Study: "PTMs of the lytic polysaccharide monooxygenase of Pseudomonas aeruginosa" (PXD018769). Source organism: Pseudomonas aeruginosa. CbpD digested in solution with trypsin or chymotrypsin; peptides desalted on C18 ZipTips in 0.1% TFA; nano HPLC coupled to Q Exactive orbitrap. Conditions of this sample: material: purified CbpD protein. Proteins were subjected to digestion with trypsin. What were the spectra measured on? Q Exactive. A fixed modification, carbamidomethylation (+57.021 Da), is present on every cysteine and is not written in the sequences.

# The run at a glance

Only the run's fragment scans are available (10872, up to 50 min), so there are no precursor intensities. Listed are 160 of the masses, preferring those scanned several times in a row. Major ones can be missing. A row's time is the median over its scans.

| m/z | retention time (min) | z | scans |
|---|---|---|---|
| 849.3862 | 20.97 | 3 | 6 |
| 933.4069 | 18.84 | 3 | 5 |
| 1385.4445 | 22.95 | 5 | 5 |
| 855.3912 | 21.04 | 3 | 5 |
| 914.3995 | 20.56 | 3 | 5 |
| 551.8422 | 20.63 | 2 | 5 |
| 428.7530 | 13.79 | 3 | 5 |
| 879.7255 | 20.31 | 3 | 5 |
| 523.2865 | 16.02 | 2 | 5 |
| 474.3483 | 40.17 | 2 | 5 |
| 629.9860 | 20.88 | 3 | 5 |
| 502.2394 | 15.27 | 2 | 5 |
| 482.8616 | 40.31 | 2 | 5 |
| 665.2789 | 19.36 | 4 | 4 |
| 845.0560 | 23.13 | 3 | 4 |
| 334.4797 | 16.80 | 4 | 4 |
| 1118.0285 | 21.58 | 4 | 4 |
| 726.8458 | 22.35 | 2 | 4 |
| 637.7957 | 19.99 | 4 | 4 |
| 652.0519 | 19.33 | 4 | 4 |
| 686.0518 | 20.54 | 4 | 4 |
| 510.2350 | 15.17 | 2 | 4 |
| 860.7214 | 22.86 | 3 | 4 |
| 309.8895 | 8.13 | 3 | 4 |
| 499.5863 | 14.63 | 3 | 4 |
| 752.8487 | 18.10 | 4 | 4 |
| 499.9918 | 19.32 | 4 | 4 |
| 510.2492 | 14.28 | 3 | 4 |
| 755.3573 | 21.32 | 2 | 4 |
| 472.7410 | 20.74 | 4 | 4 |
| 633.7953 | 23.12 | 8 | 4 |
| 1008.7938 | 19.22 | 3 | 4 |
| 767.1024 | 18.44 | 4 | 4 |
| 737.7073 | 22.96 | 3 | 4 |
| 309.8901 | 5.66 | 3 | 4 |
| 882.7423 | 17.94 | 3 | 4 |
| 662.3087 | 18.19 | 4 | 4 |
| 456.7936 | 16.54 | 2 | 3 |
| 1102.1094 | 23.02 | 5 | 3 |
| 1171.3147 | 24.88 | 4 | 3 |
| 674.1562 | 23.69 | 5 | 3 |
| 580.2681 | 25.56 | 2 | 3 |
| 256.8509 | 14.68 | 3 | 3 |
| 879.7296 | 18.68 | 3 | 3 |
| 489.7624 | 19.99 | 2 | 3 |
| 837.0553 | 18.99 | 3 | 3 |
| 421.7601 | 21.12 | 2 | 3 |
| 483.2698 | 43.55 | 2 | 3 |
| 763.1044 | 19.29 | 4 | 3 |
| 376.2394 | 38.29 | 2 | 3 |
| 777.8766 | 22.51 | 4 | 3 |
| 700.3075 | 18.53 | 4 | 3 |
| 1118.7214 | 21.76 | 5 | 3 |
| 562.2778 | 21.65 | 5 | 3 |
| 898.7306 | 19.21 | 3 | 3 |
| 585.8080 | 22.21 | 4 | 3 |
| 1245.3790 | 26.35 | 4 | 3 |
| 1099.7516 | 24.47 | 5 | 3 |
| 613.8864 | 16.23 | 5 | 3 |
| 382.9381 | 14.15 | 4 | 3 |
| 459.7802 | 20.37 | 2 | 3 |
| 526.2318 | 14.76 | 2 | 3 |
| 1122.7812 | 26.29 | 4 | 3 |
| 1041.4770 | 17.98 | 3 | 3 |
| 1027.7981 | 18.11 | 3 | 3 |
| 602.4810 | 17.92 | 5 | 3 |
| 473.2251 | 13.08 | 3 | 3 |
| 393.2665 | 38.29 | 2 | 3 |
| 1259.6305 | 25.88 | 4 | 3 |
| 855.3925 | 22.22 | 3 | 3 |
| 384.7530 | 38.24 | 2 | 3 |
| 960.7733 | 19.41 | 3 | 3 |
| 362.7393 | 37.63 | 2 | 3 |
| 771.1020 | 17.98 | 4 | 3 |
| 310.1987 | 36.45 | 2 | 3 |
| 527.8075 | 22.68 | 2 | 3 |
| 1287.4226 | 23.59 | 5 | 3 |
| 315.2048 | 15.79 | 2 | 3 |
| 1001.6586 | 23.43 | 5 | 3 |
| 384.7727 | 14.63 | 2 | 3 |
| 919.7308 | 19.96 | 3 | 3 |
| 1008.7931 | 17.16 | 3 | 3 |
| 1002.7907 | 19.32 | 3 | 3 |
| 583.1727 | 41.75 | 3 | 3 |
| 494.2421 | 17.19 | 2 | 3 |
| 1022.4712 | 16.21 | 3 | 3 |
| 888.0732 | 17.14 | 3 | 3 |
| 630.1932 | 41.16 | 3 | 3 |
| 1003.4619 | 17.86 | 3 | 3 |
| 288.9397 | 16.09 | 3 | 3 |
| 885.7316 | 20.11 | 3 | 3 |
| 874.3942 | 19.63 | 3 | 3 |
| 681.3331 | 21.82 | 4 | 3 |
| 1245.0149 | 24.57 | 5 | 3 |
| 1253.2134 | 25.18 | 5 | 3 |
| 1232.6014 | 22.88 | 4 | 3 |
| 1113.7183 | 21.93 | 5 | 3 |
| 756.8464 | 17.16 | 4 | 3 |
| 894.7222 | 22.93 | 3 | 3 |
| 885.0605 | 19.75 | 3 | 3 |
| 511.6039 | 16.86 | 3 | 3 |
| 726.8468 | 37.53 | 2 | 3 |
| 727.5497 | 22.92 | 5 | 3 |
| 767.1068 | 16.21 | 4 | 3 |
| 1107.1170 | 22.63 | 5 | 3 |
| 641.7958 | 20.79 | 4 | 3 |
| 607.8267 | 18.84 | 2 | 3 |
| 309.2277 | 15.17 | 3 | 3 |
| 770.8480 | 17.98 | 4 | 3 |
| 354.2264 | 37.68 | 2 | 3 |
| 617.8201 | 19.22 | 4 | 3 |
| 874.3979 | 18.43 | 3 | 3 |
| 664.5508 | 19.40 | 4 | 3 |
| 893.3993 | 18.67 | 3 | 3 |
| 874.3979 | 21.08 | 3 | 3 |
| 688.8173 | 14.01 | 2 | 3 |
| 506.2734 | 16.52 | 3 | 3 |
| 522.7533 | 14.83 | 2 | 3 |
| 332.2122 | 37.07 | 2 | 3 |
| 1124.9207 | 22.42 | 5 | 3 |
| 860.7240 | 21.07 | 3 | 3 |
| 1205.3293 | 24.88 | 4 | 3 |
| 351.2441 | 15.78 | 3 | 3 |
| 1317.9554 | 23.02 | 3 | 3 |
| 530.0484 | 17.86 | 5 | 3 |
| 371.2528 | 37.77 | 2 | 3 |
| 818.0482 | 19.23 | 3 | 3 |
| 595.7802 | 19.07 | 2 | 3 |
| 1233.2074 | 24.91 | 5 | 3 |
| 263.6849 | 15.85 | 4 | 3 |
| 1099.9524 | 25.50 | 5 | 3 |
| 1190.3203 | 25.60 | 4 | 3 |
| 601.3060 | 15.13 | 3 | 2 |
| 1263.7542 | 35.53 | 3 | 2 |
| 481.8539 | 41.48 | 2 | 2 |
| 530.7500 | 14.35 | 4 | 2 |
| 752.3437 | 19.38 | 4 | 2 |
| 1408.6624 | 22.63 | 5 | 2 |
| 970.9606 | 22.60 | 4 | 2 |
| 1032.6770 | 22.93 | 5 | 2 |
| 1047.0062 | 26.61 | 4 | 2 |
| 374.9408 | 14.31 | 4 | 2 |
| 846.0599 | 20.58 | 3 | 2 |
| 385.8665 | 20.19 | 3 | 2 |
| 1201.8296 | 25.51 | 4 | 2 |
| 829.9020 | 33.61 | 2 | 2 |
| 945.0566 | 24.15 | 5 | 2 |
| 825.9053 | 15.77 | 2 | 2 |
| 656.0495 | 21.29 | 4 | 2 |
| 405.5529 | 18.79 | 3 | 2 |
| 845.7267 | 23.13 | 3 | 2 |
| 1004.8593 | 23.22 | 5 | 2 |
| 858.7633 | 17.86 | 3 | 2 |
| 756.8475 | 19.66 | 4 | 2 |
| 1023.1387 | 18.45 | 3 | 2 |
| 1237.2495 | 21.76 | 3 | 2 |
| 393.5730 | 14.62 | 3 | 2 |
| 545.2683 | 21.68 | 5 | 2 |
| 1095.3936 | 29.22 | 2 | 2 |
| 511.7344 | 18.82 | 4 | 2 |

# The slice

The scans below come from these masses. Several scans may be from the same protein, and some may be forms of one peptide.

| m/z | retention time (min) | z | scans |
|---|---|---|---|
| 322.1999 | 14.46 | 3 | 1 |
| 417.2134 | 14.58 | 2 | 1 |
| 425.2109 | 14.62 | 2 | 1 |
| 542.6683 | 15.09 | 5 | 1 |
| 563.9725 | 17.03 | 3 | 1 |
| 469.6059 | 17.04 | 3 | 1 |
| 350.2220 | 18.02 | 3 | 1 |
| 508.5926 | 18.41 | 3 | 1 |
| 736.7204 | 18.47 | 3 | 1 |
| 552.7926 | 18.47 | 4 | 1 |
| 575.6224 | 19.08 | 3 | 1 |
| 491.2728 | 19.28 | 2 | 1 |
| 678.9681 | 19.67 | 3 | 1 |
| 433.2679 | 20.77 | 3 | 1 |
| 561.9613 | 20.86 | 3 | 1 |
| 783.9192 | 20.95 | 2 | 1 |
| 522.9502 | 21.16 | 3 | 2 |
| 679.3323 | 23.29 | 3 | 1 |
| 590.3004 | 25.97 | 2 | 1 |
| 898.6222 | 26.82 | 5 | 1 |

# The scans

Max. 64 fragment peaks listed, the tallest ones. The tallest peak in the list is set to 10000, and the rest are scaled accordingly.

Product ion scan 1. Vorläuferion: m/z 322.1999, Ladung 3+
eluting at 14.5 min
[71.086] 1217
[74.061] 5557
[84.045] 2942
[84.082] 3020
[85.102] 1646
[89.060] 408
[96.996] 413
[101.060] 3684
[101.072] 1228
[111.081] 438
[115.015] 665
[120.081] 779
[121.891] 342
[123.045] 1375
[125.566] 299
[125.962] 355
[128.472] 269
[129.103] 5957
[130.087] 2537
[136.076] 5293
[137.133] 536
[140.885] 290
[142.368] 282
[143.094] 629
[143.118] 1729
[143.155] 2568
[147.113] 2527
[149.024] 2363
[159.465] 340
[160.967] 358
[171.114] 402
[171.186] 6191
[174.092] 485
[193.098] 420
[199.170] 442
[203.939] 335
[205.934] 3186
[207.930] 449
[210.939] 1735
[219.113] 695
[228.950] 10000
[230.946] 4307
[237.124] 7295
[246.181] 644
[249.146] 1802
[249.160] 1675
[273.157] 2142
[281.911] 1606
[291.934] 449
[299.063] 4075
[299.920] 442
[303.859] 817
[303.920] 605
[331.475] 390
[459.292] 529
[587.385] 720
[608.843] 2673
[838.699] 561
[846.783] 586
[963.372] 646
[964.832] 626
Explained peaks: 74.061 = y1(2+); 84.082 = K-17 immonium; 129.103 = y1-18; 130.087 = y1-17; 136.076 = Y immonium; 147.113 = y1; 237.124 = a2; 246.181 = y2; 459.292 = y4; 587.385 = y5
Proposed sequence: TYIKNVVK
Estimated confidence: strong, 95%
From: Small ribosomal subunit protein bS20 (rpsT, Q9HVM1)

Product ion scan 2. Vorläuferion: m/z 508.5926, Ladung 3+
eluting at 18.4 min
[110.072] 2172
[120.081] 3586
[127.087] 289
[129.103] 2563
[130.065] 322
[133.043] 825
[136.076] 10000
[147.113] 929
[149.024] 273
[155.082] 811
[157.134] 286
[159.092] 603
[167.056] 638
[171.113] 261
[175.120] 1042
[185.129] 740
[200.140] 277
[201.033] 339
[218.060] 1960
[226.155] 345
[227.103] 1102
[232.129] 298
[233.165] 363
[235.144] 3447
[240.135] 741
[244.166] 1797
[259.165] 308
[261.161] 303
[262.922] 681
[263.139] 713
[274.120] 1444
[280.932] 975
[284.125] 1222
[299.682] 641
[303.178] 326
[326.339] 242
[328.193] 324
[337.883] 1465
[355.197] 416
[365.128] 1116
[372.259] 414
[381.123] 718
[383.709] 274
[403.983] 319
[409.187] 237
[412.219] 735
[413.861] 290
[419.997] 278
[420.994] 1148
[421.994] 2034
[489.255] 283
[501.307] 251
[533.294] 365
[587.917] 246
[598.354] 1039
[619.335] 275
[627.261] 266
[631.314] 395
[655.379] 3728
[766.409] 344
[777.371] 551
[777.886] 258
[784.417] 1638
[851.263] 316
Explained peaks: 120.081 = F immonium; 127.087 = internal-GP-28; 129.103 = y1-18; 133.043 = C(cam) immonium; 136.076 = Y immonium; 147.113 = y1; 155.082 = internal-GP; 218.060 = internal-GC; 226.155 = y2-18; 227.103 = internal-PE; 233.165 = internal-FL-28; 235.144 = a2; 244.166 = y2; 261.161 = internal-FL; 263.139 = b2; 284.125 = internal-EGP; 299.682 = y5(2+); 328.193 = y6(2+); 355.197 = internal-PEK; 365.128 = internal-GCF; 372.259 = y3; 381.123 = internal-YGC; 383.709 = y7-18(2+); 412.219 = internal-GPEK; 501.307 = y4; 598.354 = y5; 627.261 = b5; 631.314 = y11(2+); 655.379 = y6; 766.409 = y7-18; 784.417 = y7
Proposed sequence: VYGCFLEGPEKPK
Estimated confidence: moderate, 75%

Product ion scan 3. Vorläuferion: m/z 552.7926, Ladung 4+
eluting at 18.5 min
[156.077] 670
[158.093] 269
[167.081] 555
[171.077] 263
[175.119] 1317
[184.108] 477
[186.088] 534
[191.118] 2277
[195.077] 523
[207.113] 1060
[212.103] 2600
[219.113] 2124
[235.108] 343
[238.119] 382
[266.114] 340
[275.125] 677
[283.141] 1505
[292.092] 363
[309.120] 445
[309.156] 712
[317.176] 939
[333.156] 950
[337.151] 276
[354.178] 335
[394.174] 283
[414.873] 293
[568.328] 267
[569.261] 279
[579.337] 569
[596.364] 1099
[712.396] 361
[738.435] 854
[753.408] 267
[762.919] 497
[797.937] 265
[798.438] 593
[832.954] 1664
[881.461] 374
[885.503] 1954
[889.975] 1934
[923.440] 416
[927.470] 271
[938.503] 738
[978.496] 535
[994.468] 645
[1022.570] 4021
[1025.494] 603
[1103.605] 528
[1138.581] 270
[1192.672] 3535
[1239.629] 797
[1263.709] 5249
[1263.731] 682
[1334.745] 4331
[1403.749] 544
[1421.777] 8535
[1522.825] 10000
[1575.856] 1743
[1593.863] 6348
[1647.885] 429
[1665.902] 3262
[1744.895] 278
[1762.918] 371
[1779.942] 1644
Explained peaks: 158.093 = y1-17; 175.119 = y1; 184.108 = internal-NP-28; 186.088 = internal-AN; 191.118 = a2; 212.103 = internal-NP; 219.113 = b2; 283.141 = internal-ANP; 333.156 = b3; 354.178 = internal-PNAA; 568.328 = y10(2+); 579.337 = y5-17; 596.364 = y5; 738.435 = y7; 753.408 = y15-17(2+); 832.954 = y17(2+); 881.461 = y18-17(2+); 885.503 = y8; 889.975 = y18(2+); 938.503 = y19(2+); 1022.570 = y9; 1192.672 = y11; 1263.709 = y12; 1334.745 = y13; 1421.777 = y14; 1522.825 = y15; 1575.856 = y16-18; 1593.863 = y16; 1647.885 = y17-17
Proposed sequence: FANPNAATSAAGIHFAAPPARR
Estimated confidence: very strong, 99%
From: Lysyl endopeptidase (prpL, Q02SZ7)

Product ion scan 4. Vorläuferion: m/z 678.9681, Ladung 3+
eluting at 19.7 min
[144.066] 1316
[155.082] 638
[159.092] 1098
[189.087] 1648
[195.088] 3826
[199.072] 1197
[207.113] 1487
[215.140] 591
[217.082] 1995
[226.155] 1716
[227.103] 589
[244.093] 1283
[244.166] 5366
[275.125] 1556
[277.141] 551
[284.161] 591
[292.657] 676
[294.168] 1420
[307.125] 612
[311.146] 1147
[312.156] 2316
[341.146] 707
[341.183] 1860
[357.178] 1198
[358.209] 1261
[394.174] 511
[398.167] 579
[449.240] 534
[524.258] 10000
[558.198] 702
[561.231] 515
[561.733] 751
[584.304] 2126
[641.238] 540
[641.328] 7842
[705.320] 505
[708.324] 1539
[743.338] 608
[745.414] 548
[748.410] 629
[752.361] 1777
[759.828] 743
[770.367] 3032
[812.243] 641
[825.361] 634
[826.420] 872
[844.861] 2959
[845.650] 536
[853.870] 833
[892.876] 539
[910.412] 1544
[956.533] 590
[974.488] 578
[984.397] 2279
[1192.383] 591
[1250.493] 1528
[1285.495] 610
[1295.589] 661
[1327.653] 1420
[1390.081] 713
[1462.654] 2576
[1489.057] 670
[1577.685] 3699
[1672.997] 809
Explained peaks: 189.087 = a2; 199.072 = b2-18; 217.082 = b2; 312.156 = b3-18; 357.178 = internal-LQD; 524.258 = y4; 561.231 = y9(2+); 844.861 = y14-17(2+); 984.397 = y8; 1250.493 = y10; 1462.654 = y12; 1577.685 = y13
Proposed sequence: DTLQDLVEHCQGDHRPD
Estimated confidence: strong, 90%
From: Uncharacterized HTH-type transcriptional regulator PA4778 (PA4778, Q9HV30)

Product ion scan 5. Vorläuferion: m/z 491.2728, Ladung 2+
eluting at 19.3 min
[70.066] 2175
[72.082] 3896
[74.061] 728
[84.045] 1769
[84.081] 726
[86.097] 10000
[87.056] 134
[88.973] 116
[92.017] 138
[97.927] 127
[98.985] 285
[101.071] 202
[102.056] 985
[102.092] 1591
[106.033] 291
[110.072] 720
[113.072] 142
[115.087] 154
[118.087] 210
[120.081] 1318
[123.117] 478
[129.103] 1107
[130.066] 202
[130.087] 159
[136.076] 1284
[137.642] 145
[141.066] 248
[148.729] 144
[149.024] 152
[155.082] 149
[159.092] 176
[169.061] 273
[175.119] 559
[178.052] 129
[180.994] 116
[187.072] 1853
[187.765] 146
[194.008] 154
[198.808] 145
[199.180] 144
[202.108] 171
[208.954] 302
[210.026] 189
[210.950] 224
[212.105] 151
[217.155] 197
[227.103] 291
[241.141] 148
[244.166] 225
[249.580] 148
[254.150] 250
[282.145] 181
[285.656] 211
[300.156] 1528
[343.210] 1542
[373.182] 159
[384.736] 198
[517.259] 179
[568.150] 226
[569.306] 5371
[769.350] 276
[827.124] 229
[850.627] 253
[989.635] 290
Explained peaks: 70.066 = P immonium; 84.045 = E-18 immonium; 86.097 = L/I immonium; 102.056 = a1; 169.061 = b2-18; 175.119 = y1; 187.072 = b2; 227.103 = internal-PE; 282.145 = b3-18; 300.156 = b3; 343.210 = y3; 569.306 = y5
Proposed sequence: EGLLPEPAR
Estimated confidence: strong, 90%
From: Cd(II)/Pb(II)-responsive transcriptional regulator (cadR, A0A072ZPV9)

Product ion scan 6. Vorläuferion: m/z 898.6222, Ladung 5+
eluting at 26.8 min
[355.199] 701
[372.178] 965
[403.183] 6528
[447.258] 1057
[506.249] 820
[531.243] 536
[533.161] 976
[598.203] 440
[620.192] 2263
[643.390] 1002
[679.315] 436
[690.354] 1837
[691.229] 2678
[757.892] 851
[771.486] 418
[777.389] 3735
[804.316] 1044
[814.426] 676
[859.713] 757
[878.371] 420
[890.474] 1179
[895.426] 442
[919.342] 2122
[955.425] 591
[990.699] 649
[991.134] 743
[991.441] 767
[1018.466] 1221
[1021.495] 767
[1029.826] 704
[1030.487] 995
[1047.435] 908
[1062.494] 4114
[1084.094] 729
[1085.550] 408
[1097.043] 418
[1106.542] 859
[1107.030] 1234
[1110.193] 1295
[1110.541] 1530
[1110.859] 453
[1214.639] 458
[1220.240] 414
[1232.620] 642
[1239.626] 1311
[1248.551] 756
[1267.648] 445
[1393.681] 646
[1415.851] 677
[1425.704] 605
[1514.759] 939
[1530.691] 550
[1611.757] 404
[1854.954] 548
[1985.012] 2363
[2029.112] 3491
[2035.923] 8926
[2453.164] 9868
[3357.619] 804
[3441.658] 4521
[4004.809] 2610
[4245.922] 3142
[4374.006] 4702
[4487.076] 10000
Explained peaks: 372.178 = b3; 506.249 = internal-DHRP; 533.161 = y4; 620.192 = y5; 679.315 = y17(3+); 691.229 = y6; 757.892 = b13(2+); 804.316 = y7; 814.426 = b14(2+); 878.371 = y22(3+); 919.342 = y8; 1018.466 = y17(2+); 1047.435 = y9; 1110.193 = b28(3+); 1248.551 = y21(2+); 1514.759 = b13; 1530.691 = y13; 2035.923 = y17; 2453.164 = b21; 3441.658 = b29; 4245.922 = y36
Proposed sequence: IEELSTLRDTLQDLVEHCQGDHRPDCPILKDLASGCCH at M+1
Estimated confidence: strong, 85%
From: Uncharacterized HTH-type transcriptional regulator PA4778 (PA4778, Q9HV30)

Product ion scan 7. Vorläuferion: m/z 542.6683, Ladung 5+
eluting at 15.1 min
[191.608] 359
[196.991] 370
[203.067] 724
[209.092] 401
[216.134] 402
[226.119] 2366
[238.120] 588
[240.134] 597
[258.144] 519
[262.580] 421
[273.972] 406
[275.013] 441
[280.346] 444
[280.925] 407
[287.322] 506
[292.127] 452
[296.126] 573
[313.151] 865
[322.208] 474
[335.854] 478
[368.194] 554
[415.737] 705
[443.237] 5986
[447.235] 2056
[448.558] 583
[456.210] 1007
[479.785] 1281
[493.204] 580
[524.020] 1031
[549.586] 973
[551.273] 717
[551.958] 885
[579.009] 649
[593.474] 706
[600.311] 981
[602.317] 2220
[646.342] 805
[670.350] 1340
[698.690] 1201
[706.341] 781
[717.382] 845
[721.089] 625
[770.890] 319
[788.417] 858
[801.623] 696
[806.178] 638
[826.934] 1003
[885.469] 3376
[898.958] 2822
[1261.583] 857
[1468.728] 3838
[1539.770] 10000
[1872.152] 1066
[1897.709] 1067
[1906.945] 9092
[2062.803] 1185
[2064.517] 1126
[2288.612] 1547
Explained peaks: 203.067 = b2; 226.119 = internal-PQ; 240.134 = internal-GSL-18; 258.144 = internal-GSL; 313.151 = internal-PQS; 447.235 = y11(3+); 479.785 = y8(2+); 670.350 = y11(2+); 826.934 = y14(2+); 898.958 = y16(2+); 1468.728 = y12; 1539.770 = y13; 1906.945 = y17-18
Proposed sequence: SDTPQSPAQGSLAEHDEARPMRTVK at M+1
Estimated confidence: strong, 90%
From: tRNA (guanine-N(7)-)-methyltransferase (trmB, Q02U31)

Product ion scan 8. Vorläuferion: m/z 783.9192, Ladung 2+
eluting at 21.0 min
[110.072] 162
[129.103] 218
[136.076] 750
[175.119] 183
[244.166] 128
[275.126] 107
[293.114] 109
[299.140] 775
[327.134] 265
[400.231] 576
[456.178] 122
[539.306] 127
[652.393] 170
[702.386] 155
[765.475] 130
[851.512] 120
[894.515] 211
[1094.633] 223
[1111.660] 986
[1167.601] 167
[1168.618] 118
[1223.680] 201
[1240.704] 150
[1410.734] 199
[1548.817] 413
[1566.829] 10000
Explained peaks: 136.076 = Y immonium; 175.119 = y1; 299.140 = a2; 327.134 = b2; 400.231 = y4; 456.178 = b3; 539.306 = y5-17; 652.393 = y6-17; 702.386 = y12(2+); 765.475 = y7-17; 894.515 = y8-17; 1094.633 = y10-17; 1111.660 = y10; 1167.601 = b9; 1223.680 = y11-17; 1240.704 = y11; 1566.829 = parent
Proposed sequence: YYESIELLRPAGR
Estimated confidence: strong, 90%
From: Uncharacterized HTH-type transcriptional regulator PA4778 (PA4778, Q9HV30)

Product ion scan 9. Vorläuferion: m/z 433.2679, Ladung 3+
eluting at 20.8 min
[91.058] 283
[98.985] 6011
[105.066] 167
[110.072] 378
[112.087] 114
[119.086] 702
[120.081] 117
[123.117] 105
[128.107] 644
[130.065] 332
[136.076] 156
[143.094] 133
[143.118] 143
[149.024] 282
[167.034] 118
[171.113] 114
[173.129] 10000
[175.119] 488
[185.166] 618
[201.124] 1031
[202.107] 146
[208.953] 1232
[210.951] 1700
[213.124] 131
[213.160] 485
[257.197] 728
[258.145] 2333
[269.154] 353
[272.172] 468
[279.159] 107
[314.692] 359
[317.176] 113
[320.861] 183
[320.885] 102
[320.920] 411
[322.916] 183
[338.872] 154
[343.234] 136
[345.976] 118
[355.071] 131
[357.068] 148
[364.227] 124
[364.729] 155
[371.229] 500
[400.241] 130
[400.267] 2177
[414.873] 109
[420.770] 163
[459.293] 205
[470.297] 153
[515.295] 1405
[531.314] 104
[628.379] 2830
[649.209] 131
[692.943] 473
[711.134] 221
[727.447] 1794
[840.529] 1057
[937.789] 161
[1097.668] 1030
Explained peaks: 112.087 = R-17 immonium; 143.118 = internal-GI-28; 171.113 = internal-GI; 173.129 = a2; 175.119 = y1; 185.166 = internal-LV-28; 201.124 = b2; 213.160 = internal-LV; 258.145 = internal-ISG; 272.172 = y2; 314.692 = y5(2+); 364.227 = y6(2+); 371.229 = internal-ISGI; 400.267 = y3; 420.770 = y7(2+); 515.295 = y4; 628.379 = y5; 727.447 = y6; 840.529 = y7; 1097.668 = y10
Proposed sequence: SISGILVLDKPR
Estimated confidence: very strong, 99%
From: tRNA pseudouridine synthase B (truB, P72154)

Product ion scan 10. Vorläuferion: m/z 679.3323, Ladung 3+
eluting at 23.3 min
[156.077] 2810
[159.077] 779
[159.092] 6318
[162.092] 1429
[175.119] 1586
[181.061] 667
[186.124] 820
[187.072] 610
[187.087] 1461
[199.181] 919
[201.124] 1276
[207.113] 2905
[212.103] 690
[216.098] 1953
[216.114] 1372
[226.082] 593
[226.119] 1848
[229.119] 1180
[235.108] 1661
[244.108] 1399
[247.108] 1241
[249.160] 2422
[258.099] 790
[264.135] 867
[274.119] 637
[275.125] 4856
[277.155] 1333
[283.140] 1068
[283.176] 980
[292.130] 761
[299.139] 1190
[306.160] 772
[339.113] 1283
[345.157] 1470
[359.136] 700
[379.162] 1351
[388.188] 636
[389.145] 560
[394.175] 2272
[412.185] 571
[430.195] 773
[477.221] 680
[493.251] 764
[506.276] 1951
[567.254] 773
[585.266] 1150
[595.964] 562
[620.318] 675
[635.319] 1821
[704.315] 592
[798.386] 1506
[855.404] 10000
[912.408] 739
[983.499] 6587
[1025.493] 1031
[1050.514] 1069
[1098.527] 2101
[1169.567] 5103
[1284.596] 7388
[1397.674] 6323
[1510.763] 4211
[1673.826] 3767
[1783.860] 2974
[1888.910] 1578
Explained peaks: 159.077 = internal-DA-28; 175.119 = y1; 186.124 = internal-KG; 187.072 = internal-DA; 201.124 = internal-TV; 207.113 = a2; 216.098 = internal-SQ; 229.119 = internal-LD; 235.108 = b2; 249.160 = internal-YL-28; 264.135 = internal-QY-28; 277.155 = internal-YL; 292.130 = internal-QY; 306.160 = y2; 345.157 = b3-18; 379.162 = internal-SQY; 430.195 = internal-DADK; 506.276 = y4; 635.319 = y5; 798.386 = y6; 855.404 = y7; 983.499 = y8; 1098.527 = y9; 1169.567 = y10; 1284.596 = y11; 1397.674 = y12; 1510.763 = y13; 1673.826 = y14; 1783.860 = y15-18; 1888.910 = y16
Proposed sequence: FSQYLLDADKGYETVMR
Estimated confidence: very strong, 99%
From: tRNA pseudouridine synthase B (truB, P72154)

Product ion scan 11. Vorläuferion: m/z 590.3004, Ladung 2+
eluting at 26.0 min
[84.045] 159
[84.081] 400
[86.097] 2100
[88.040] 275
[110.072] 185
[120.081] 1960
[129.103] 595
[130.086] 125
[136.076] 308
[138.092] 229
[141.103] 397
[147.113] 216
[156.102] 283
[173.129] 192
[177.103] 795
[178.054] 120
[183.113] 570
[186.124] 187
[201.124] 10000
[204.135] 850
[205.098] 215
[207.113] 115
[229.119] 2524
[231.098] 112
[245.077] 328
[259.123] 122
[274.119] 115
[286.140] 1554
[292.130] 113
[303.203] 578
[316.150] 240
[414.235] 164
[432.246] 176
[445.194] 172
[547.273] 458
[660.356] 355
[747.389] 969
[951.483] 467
Explained peaks: 84.045 = E-18 immonium; 84.081 = K-17 immonium; 86.097 = L/I immonium; 88.040 = a1; 120.081 = F immonium; 129.103 = y1-18; 130.086 = y1-17; 147.113 = y1; 177.103 = internal-GF-28; 186.124 = y2-18; 201.124 = a2; 204.135 = y2; 205.098 = internal-GF; 229.119 = b2; 245.077 = internal-DE; 274.119 = internal-GFS-18; 286.140 = b3; 292.130 = internal-GFS; 303.203 = y3; 316.150 = internal-SLD; 414.235 = y4-18; 432.246 = y4; 445.194 = internal-SLDE; 547.273 = y5; 660.356 = y6; 747.389 = y7; 951.483 = y9
Proposed sequence: DLGFSLDEVGK
Estimated confidence: very strong, 99%
From: Uncharacterized HTH-type transcriptional regulator PA4778 (PA4778, Q9HV30)

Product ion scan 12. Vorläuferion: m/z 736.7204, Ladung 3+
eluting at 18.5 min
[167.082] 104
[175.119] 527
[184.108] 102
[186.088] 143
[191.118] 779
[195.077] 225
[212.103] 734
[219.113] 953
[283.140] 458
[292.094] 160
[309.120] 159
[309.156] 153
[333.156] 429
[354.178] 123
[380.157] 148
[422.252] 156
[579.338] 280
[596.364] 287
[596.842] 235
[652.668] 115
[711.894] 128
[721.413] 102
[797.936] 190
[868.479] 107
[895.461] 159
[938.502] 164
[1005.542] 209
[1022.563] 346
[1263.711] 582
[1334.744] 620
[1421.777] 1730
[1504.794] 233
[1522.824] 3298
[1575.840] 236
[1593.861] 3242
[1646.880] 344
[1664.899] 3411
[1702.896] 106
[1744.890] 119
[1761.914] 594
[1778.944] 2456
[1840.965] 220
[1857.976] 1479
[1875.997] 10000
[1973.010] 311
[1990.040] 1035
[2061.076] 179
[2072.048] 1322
Same neutral mass as scan 3, in a different charge state and at about the same time. Recurring here: scan 3's y5, y9, y12, y13, y14, y15, y16 and y19(2+).
Explained peaks: 175.119 = y1; 184.108 = internal-NP-28; 186.088 = internal-AN; 191.118 = a2; 212.103 = internal-NP; 219.113 = b2; 283.140 = internal-ANP; 333.156 = b3; 354.178 = internal-PNAA; 422.252 = internal-PPAR; 579.338 = y5-17; 596.364 = y5; 596.842 = y11(2+); 721.413 = y7-17; 868.479 = y8-17; 938.502 = y19(2+); 1005.542 = y9-17; 1022.563 = y9; 1263.711 = y12; 1334.744 = y13; 1421.777 = y14; 1522.824 = y15; 1575.840 = y16-18; 1593.861 = y16; 1646.880 = y17-18; 1664.899 = y17; 1761.914 = y18-17; 1778.944 = y18; 1857.976 = y19-18; 1875.997 = y19; 1973.010 = y20-17; 1990.040 = y20; 2061.076 = y21
Proposed sequence: FANPNAATSAAGIHFAAPPARR
Estimated confidence: very strong, 99%
From: Lysyl endopeptidase (prpL, Q02SZ7)

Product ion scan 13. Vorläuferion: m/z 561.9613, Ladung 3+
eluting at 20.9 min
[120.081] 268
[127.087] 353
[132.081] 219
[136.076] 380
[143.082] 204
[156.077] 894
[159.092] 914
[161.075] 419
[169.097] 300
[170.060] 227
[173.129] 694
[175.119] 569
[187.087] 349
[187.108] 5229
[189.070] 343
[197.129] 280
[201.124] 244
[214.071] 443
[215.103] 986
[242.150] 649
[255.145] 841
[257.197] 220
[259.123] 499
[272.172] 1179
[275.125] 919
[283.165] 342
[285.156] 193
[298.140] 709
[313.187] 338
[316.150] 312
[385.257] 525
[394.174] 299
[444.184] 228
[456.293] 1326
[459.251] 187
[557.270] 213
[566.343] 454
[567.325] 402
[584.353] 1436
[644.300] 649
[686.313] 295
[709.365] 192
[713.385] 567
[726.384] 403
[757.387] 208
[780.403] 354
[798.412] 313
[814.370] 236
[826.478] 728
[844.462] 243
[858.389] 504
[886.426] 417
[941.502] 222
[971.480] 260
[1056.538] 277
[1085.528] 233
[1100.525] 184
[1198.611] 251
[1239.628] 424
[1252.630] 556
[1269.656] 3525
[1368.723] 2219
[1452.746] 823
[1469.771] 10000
Explained peaks: 173.129 = internal-VT-28; 175.119 = y1; 187.108 = a2; 201.124 = internal-VT; 215.103 = b2; 255.145 = y2-17; 272.172 = y2; 298.140 = b3-18; 313.187 = internal-QAL; 316.150 = b3; 385.257 = y3; 444.184 = internal-GRDD; 456.293 = y4; 567.325 = y5-17; 584.353 = y5; 726.384 = y13-18(2+); 826.478 = y7; 858.389 = b8; 941.502 = y8; 971.480 = b9; 1056.538 = y9; 1100.525 = b10; 1252.630 = y11-17; 1269.656 = y11; 1368.723 = y12; 1452.746 = y13-17; 1469.771 = y13
Proposed sequence: DVTVGRDDLEQALPR
Estimated confidence: very strong, 99%
From: tRNA pseudouridine synthase B (truB, P72154)

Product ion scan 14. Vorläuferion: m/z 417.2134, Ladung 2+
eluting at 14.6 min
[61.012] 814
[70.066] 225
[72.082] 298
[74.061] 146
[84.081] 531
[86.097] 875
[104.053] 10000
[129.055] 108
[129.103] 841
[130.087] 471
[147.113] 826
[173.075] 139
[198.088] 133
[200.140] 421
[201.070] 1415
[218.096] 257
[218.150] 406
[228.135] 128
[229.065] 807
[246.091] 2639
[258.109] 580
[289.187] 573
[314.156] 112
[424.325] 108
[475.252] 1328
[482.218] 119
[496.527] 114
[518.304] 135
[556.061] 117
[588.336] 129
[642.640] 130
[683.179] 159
Explained peaks: 84.081 = K-17 immonium; 86.097 = L/I immonium; 104.053 = M immonium; 129.103 = y1-18; 130.087 = y1-17; 147.113 = y1; 200.140 = y2-18; 218.096 = a2; 218.150 = y2; 228.135 = internal-NI; 229.065 = b2-17; 246.091 = b2; 258.109 = internal-GEA; 289.187 = y3; 475.252 = y5; 588.336 = y6
Proposed sequence: MNIGEAAK
Estimated confidence: very strong, 99%
From: Uncharacterized HTH-type transcriptional regulator PA4778 (PA4778, Q9HV30)

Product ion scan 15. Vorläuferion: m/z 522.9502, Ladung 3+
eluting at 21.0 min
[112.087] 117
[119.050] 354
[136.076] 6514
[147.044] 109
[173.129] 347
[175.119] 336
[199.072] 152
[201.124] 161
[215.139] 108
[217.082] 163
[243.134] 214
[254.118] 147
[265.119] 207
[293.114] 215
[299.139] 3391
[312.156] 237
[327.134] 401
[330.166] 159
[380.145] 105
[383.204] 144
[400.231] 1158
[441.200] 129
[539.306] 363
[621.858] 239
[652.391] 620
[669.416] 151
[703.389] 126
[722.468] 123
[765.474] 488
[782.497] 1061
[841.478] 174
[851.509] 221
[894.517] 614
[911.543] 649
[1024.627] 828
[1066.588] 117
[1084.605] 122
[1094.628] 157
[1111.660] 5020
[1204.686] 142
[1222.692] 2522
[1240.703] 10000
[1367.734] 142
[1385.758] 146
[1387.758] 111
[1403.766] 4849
The same neutral mass as scan 8, at another charge and at about the same time. Recurring here: that scan's b2, y1, y4, y10 and y11.
Explained peaks: 112.087 = R-17 immonium; 136.076 = Y immonium; 173.129 = internal-SI-28; 175.119 = y1; 199.072 = internal-ES-18; 201.124 = internal-SI; 215.139 = internal-IE-28; 217.082 = internal-ES; 243.134 = internal-IE; 265.119 = internal-YE-28; 293.114 = internal-YE; 299.139 = a2; 312.156 = internal-ESI-18; 327.134 = b2; 330.166 = internal-ESI; 380.145 = internal-YES; 383.204 = y4-17; 400.231 = y4; 539.306 = y5-17; 652.391 = y6-17; 669.416 = y6; 765.474 = y7-17; 782.497 = y7; 894.517 = y8-17; 911.543 = y8; 1024.627 = y9; 1094.628 = y10-17; 1111.660 = y10; 1222.692 = y11-18; 1240.703 = y11; 1385.758 = y12-18; 1403.766 = y12
Proposed sequence: YYESIELLRPAGR
Estimated confidence: very strong, 99%
From: Uncharacterized HTH-type transcriptional regulator PA4778 (PA4778, Q9HV30)

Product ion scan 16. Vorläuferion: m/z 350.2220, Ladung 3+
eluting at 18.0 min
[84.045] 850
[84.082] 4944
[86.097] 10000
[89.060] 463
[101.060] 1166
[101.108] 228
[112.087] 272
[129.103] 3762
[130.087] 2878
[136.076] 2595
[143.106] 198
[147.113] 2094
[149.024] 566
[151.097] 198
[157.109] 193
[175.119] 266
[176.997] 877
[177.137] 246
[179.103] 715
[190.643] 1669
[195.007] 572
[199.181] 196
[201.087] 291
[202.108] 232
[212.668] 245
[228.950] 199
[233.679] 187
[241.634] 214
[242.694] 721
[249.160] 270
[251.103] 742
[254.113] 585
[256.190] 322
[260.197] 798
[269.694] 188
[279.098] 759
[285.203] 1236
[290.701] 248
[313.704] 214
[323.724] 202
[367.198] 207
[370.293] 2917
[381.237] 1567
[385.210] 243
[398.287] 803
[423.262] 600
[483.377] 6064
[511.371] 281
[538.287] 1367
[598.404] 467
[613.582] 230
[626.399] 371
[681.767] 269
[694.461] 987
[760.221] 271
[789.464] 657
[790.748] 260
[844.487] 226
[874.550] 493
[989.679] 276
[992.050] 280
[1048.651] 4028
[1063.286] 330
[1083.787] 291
Explained peaks: 84.082 = K-17 immonium; 86.097 = L/I immonium; 101.108 = K immonium; 112.087 = R-17 immonium; 129.103 = y1-18; 130.087 = y1-17; 136.076 = Y immonium; 143.106 = b2(2+); 147.113 = y1; 190.643 = b3-18(2+); 251.103 = internal-DY-28; 256.190 = b4(2+); 260.197 = y2; 279.098 = internal-DY; 285.203 = b2; 313.704 = b5(2+); 370.293 = a3; 398.287 = b3; 423.262 = y3; 483.377 = a4; 511.371 = b4; 538.287 = y4; 598.404 = a5; 626.399 = b5; 789.464 = b6; 1048.651 = parent
Proposed sequence: RKLLDYLK
Estimated confidence: very strong, 99%
From: Small ribosomal subunit protein uS15 (rpsO, Q9HV58)

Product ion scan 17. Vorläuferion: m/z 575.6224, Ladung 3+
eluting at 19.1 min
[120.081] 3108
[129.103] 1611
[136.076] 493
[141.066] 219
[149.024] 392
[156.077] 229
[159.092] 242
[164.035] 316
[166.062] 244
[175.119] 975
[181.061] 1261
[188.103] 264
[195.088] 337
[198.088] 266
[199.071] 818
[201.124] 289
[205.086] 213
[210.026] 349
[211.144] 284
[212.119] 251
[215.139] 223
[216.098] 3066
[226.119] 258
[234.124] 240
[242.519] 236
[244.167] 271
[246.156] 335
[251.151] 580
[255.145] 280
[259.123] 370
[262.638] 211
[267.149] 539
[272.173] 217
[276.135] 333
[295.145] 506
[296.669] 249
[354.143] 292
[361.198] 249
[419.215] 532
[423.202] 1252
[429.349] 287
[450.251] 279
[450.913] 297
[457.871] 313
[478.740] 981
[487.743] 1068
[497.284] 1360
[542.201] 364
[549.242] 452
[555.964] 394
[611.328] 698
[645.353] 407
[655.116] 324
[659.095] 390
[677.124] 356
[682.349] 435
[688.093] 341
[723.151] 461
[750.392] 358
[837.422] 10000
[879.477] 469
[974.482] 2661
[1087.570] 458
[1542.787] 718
Explained peaks: 120.081 = F immonium; 175.119 = y1; 188.103 = a2; 198.088 = b2-18; 199.071 = b2-17; 216.098 = b2; 226.119 = internal-PQ; 251.151 = internal-IH; 255.145 = y2-17; 267.149 = internal-FF-28; 272.173 = y2; 276.135 = internal-QF; 295.145 = internal-FF; 419.215 = y7(2+); 423.202 = internal-QFF; 478.740 = y8-18(2+); 487.743 = y8(2+); 497.284 = y4; 611.328 = y5; 837.422 = y7; 974.482 = y8; 1087.570 = y9
Proposed sequence: SQFFQIHPENPQPR
Estimated confidence: very strong, 99%
From: L-threonylcarbamoyladenylate synthase (ywlC, A0A072ZR98)

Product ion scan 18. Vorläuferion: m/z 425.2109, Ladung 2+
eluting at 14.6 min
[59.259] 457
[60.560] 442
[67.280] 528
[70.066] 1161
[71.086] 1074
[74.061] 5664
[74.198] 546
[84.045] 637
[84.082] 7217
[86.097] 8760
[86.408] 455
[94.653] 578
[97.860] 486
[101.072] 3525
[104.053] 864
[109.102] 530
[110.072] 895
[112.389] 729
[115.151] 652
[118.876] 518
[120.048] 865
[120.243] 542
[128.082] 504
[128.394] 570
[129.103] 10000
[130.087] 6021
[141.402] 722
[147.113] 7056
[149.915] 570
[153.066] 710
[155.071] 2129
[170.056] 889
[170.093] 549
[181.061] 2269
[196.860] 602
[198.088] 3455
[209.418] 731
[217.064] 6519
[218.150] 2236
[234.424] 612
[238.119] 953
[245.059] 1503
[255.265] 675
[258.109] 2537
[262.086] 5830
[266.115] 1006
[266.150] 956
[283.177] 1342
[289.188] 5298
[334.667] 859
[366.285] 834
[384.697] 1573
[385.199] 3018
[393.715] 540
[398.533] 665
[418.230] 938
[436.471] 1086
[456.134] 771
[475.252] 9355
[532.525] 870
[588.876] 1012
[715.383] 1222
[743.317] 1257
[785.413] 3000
Relative to scan 14, the neutral mass is about 16.00 Da heavier. Recurring here: scan 14's y1, y2, y3 and y5. Moved by the same mass: scan 14's b2 to 262.086.
Explained peaks: 84.045 = E-18 immonium; 84.082 = K-17 immonium; 86.097 = L/I immonium; 104.053 = M immonium; 120.048 = a1; 129.103 = y1-18; 130.087 = y1-17; 147.113 = y1; 198.088 = b2-64; 218.150 = y2; 245.059 = b2-17; 258.109 = internal-GEA; 262.086 = b2; 289.188 = y3; 418.230 = y4; 475.252 = y5
Proposed sequence: M(ox)NIGEAAK
Estimated confidence: very strong, 99%
From: Uncharacterized HTH-type transcriptional regulator PA4778 (PA4778, Q9HV30)

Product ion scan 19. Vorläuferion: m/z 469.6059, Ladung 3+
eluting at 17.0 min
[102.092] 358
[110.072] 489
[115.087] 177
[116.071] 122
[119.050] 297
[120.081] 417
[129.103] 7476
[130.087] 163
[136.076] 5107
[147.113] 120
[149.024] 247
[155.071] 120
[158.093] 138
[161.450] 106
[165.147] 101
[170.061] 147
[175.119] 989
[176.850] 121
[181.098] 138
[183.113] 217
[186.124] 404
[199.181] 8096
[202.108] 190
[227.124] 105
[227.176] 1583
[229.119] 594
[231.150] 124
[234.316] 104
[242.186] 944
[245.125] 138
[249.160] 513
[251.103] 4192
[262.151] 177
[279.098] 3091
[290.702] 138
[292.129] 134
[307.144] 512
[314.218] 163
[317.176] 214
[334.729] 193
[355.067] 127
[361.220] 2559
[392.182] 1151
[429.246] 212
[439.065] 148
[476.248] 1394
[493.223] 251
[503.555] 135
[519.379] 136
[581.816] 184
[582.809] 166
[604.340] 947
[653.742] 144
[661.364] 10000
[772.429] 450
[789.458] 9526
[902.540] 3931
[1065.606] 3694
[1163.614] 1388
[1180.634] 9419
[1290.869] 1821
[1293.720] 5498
Explained peaks: 136.076 = Y immonium; 158.093 = y1-17; 175.119 = y1; 186.124 = internal-KG; 199.181 = a2; 227.176 = b2; 229.119 = internal-LD; 242.186 = internal-LK; 245.125 = y2-17; 251.103 = internal-DY-28; 262.151 = y2; 279.098 = internal-DY; 314.218 = internal-KGK; 361.220 = y3; 392.182 = internal-LDY; 429.246 = internal-KGKD; 476.248 = y4; 581.816 = y10-18(2+); 604.340 = y5; 661.364 = y6; 772.429 = y7-17; 789.458 = y7; 902.540 = y8; 1065.606 = y9; 1163.614 = y10-17; 1180.634 = y10; 1293.720 = y11
Proposed sequence: LLDYLKGKDVSR
Estimated confidence: very strong, 99%
From: Small ribosomal subunit protein uS15 (rpsO, Q9HV58)

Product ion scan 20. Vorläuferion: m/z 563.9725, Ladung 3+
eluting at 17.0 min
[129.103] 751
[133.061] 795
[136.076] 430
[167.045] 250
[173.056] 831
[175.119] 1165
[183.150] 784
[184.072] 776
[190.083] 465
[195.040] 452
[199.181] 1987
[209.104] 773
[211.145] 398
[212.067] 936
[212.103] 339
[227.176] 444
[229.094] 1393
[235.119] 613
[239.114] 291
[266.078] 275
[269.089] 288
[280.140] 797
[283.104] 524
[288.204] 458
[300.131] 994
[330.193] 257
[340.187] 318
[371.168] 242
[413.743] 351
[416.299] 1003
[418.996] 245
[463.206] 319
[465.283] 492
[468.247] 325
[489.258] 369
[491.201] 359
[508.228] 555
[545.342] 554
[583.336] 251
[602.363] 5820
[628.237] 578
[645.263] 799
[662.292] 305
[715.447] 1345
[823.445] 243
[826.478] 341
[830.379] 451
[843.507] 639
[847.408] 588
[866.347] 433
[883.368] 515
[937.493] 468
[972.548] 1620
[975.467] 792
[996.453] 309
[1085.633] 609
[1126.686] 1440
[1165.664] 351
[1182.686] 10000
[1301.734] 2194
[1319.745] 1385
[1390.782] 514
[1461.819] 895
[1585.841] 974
Explained peaks: 175.119 = y1; 183.150 = internal-PI-28; 209.104 = internal-AH; 211.145 = internal-PI; 212.067 = b2-17; 229.094 = b2; 235.119 = internal-HP; 280.140 = internal-AAH; 283.104 = b3-17; 288.204 = y2; 300.131 = b3; 340.187 = internal-PIE; 371.168 = b4; 413.743 = y7-17(2+); 416.299 = y3; 468.247 = internal-PIEQ; 491.201 = b5-17; 508.228 = b5; 545.342 = y4; 583.336 = y10-17(2+); 602.363 = y5; 715.447 = y6; 826.478 = y7-17; 830.379 = b8-17; 843.507 = y7; 847.408 = b8; 972.548 = y8; 975.467 = b9; 1085.633 = y9; 1165.664 = y10-17; 1182.686 = y10; 1301.734 = y11-18; 1319.745 = y11; 1390.782 = y12; 1461.819 = y13
Proposed sequence: NNAAHPIEQIGEKLR
Estimated confidence: very strong, 99%
From: Ketol-acid reductoisomerase (NADP(+)) (ilvC, Q9HVA2)

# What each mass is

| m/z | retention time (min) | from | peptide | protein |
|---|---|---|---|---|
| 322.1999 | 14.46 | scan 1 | TYIKNVVK | rpsT |
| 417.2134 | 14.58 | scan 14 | MNIGEAAK | PA4778 |
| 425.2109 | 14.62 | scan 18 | M(ox)NIGEAAK | PA4778 |
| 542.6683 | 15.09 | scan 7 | SDTPQSPAQGSLAEHDEARPMRTVK at M+1 | trmB |
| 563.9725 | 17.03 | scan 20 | NNAAHPIEQIGEKLR | ilvC |
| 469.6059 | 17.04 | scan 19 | LLDYLKGKDVSR | rpsO |
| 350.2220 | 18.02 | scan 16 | RKLLDYLK | rpsO |
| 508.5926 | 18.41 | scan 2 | VYGCFLEGPEKPK (uncertain) | - |
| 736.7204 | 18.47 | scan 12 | FANPNAATSAAGIHFAAPPARR | prpL |
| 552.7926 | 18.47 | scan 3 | FANPNAATSAAGIHFAAPPARR | prpL |
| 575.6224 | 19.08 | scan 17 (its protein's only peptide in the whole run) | SQFFQIHPENPQPR | ywlC (rests on one peptide) |
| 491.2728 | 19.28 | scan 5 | EGLLPEPAR | cadR |
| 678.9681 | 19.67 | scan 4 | DTLQDLVEHCQGDHRPD | PA4778 |
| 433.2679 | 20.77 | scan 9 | SISGILVLDKPR | truB |
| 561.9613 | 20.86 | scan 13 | DVTVGRDDLEQALPR | truB |
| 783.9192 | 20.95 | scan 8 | YYESIELLRPAGR | PA4778 |
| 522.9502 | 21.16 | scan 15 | YYESIELLRPAGR | PA4778 |
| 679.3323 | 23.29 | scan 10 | FSQYLLDADKGYETVMR | truB |
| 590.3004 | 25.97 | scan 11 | DLGFSLDEVGK | PA4778 |
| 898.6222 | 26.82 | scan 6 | IEELSTLRDTLQDLVEHCQGDHRPDCPILKDLASGCCH at M+1 | PA4778 |

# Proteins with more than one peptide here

- Scans 4, 6, 8, 11, 14, 15 and 18: 5 peptides of Uncharacterized HTH-type transcriptional regulator PA4778 (PA4778, Q9HV30). These scans cover residues 1-8, 19-31, 55-65 and 95-132 of its 132 residues.
- Scans 9, 10 and 13: 3 peptides of tRNA pseudouridine synthase B (truB, P72154). These scans cover residues 10-21, 65-81 and 100-114 of its 304 residues.
- Scans 16 and 19: 2 peptides of Small ribosomal subunit protein uS15 (rpsO, Q9HV58). These scans cover residues 64-77 of its 89 residues.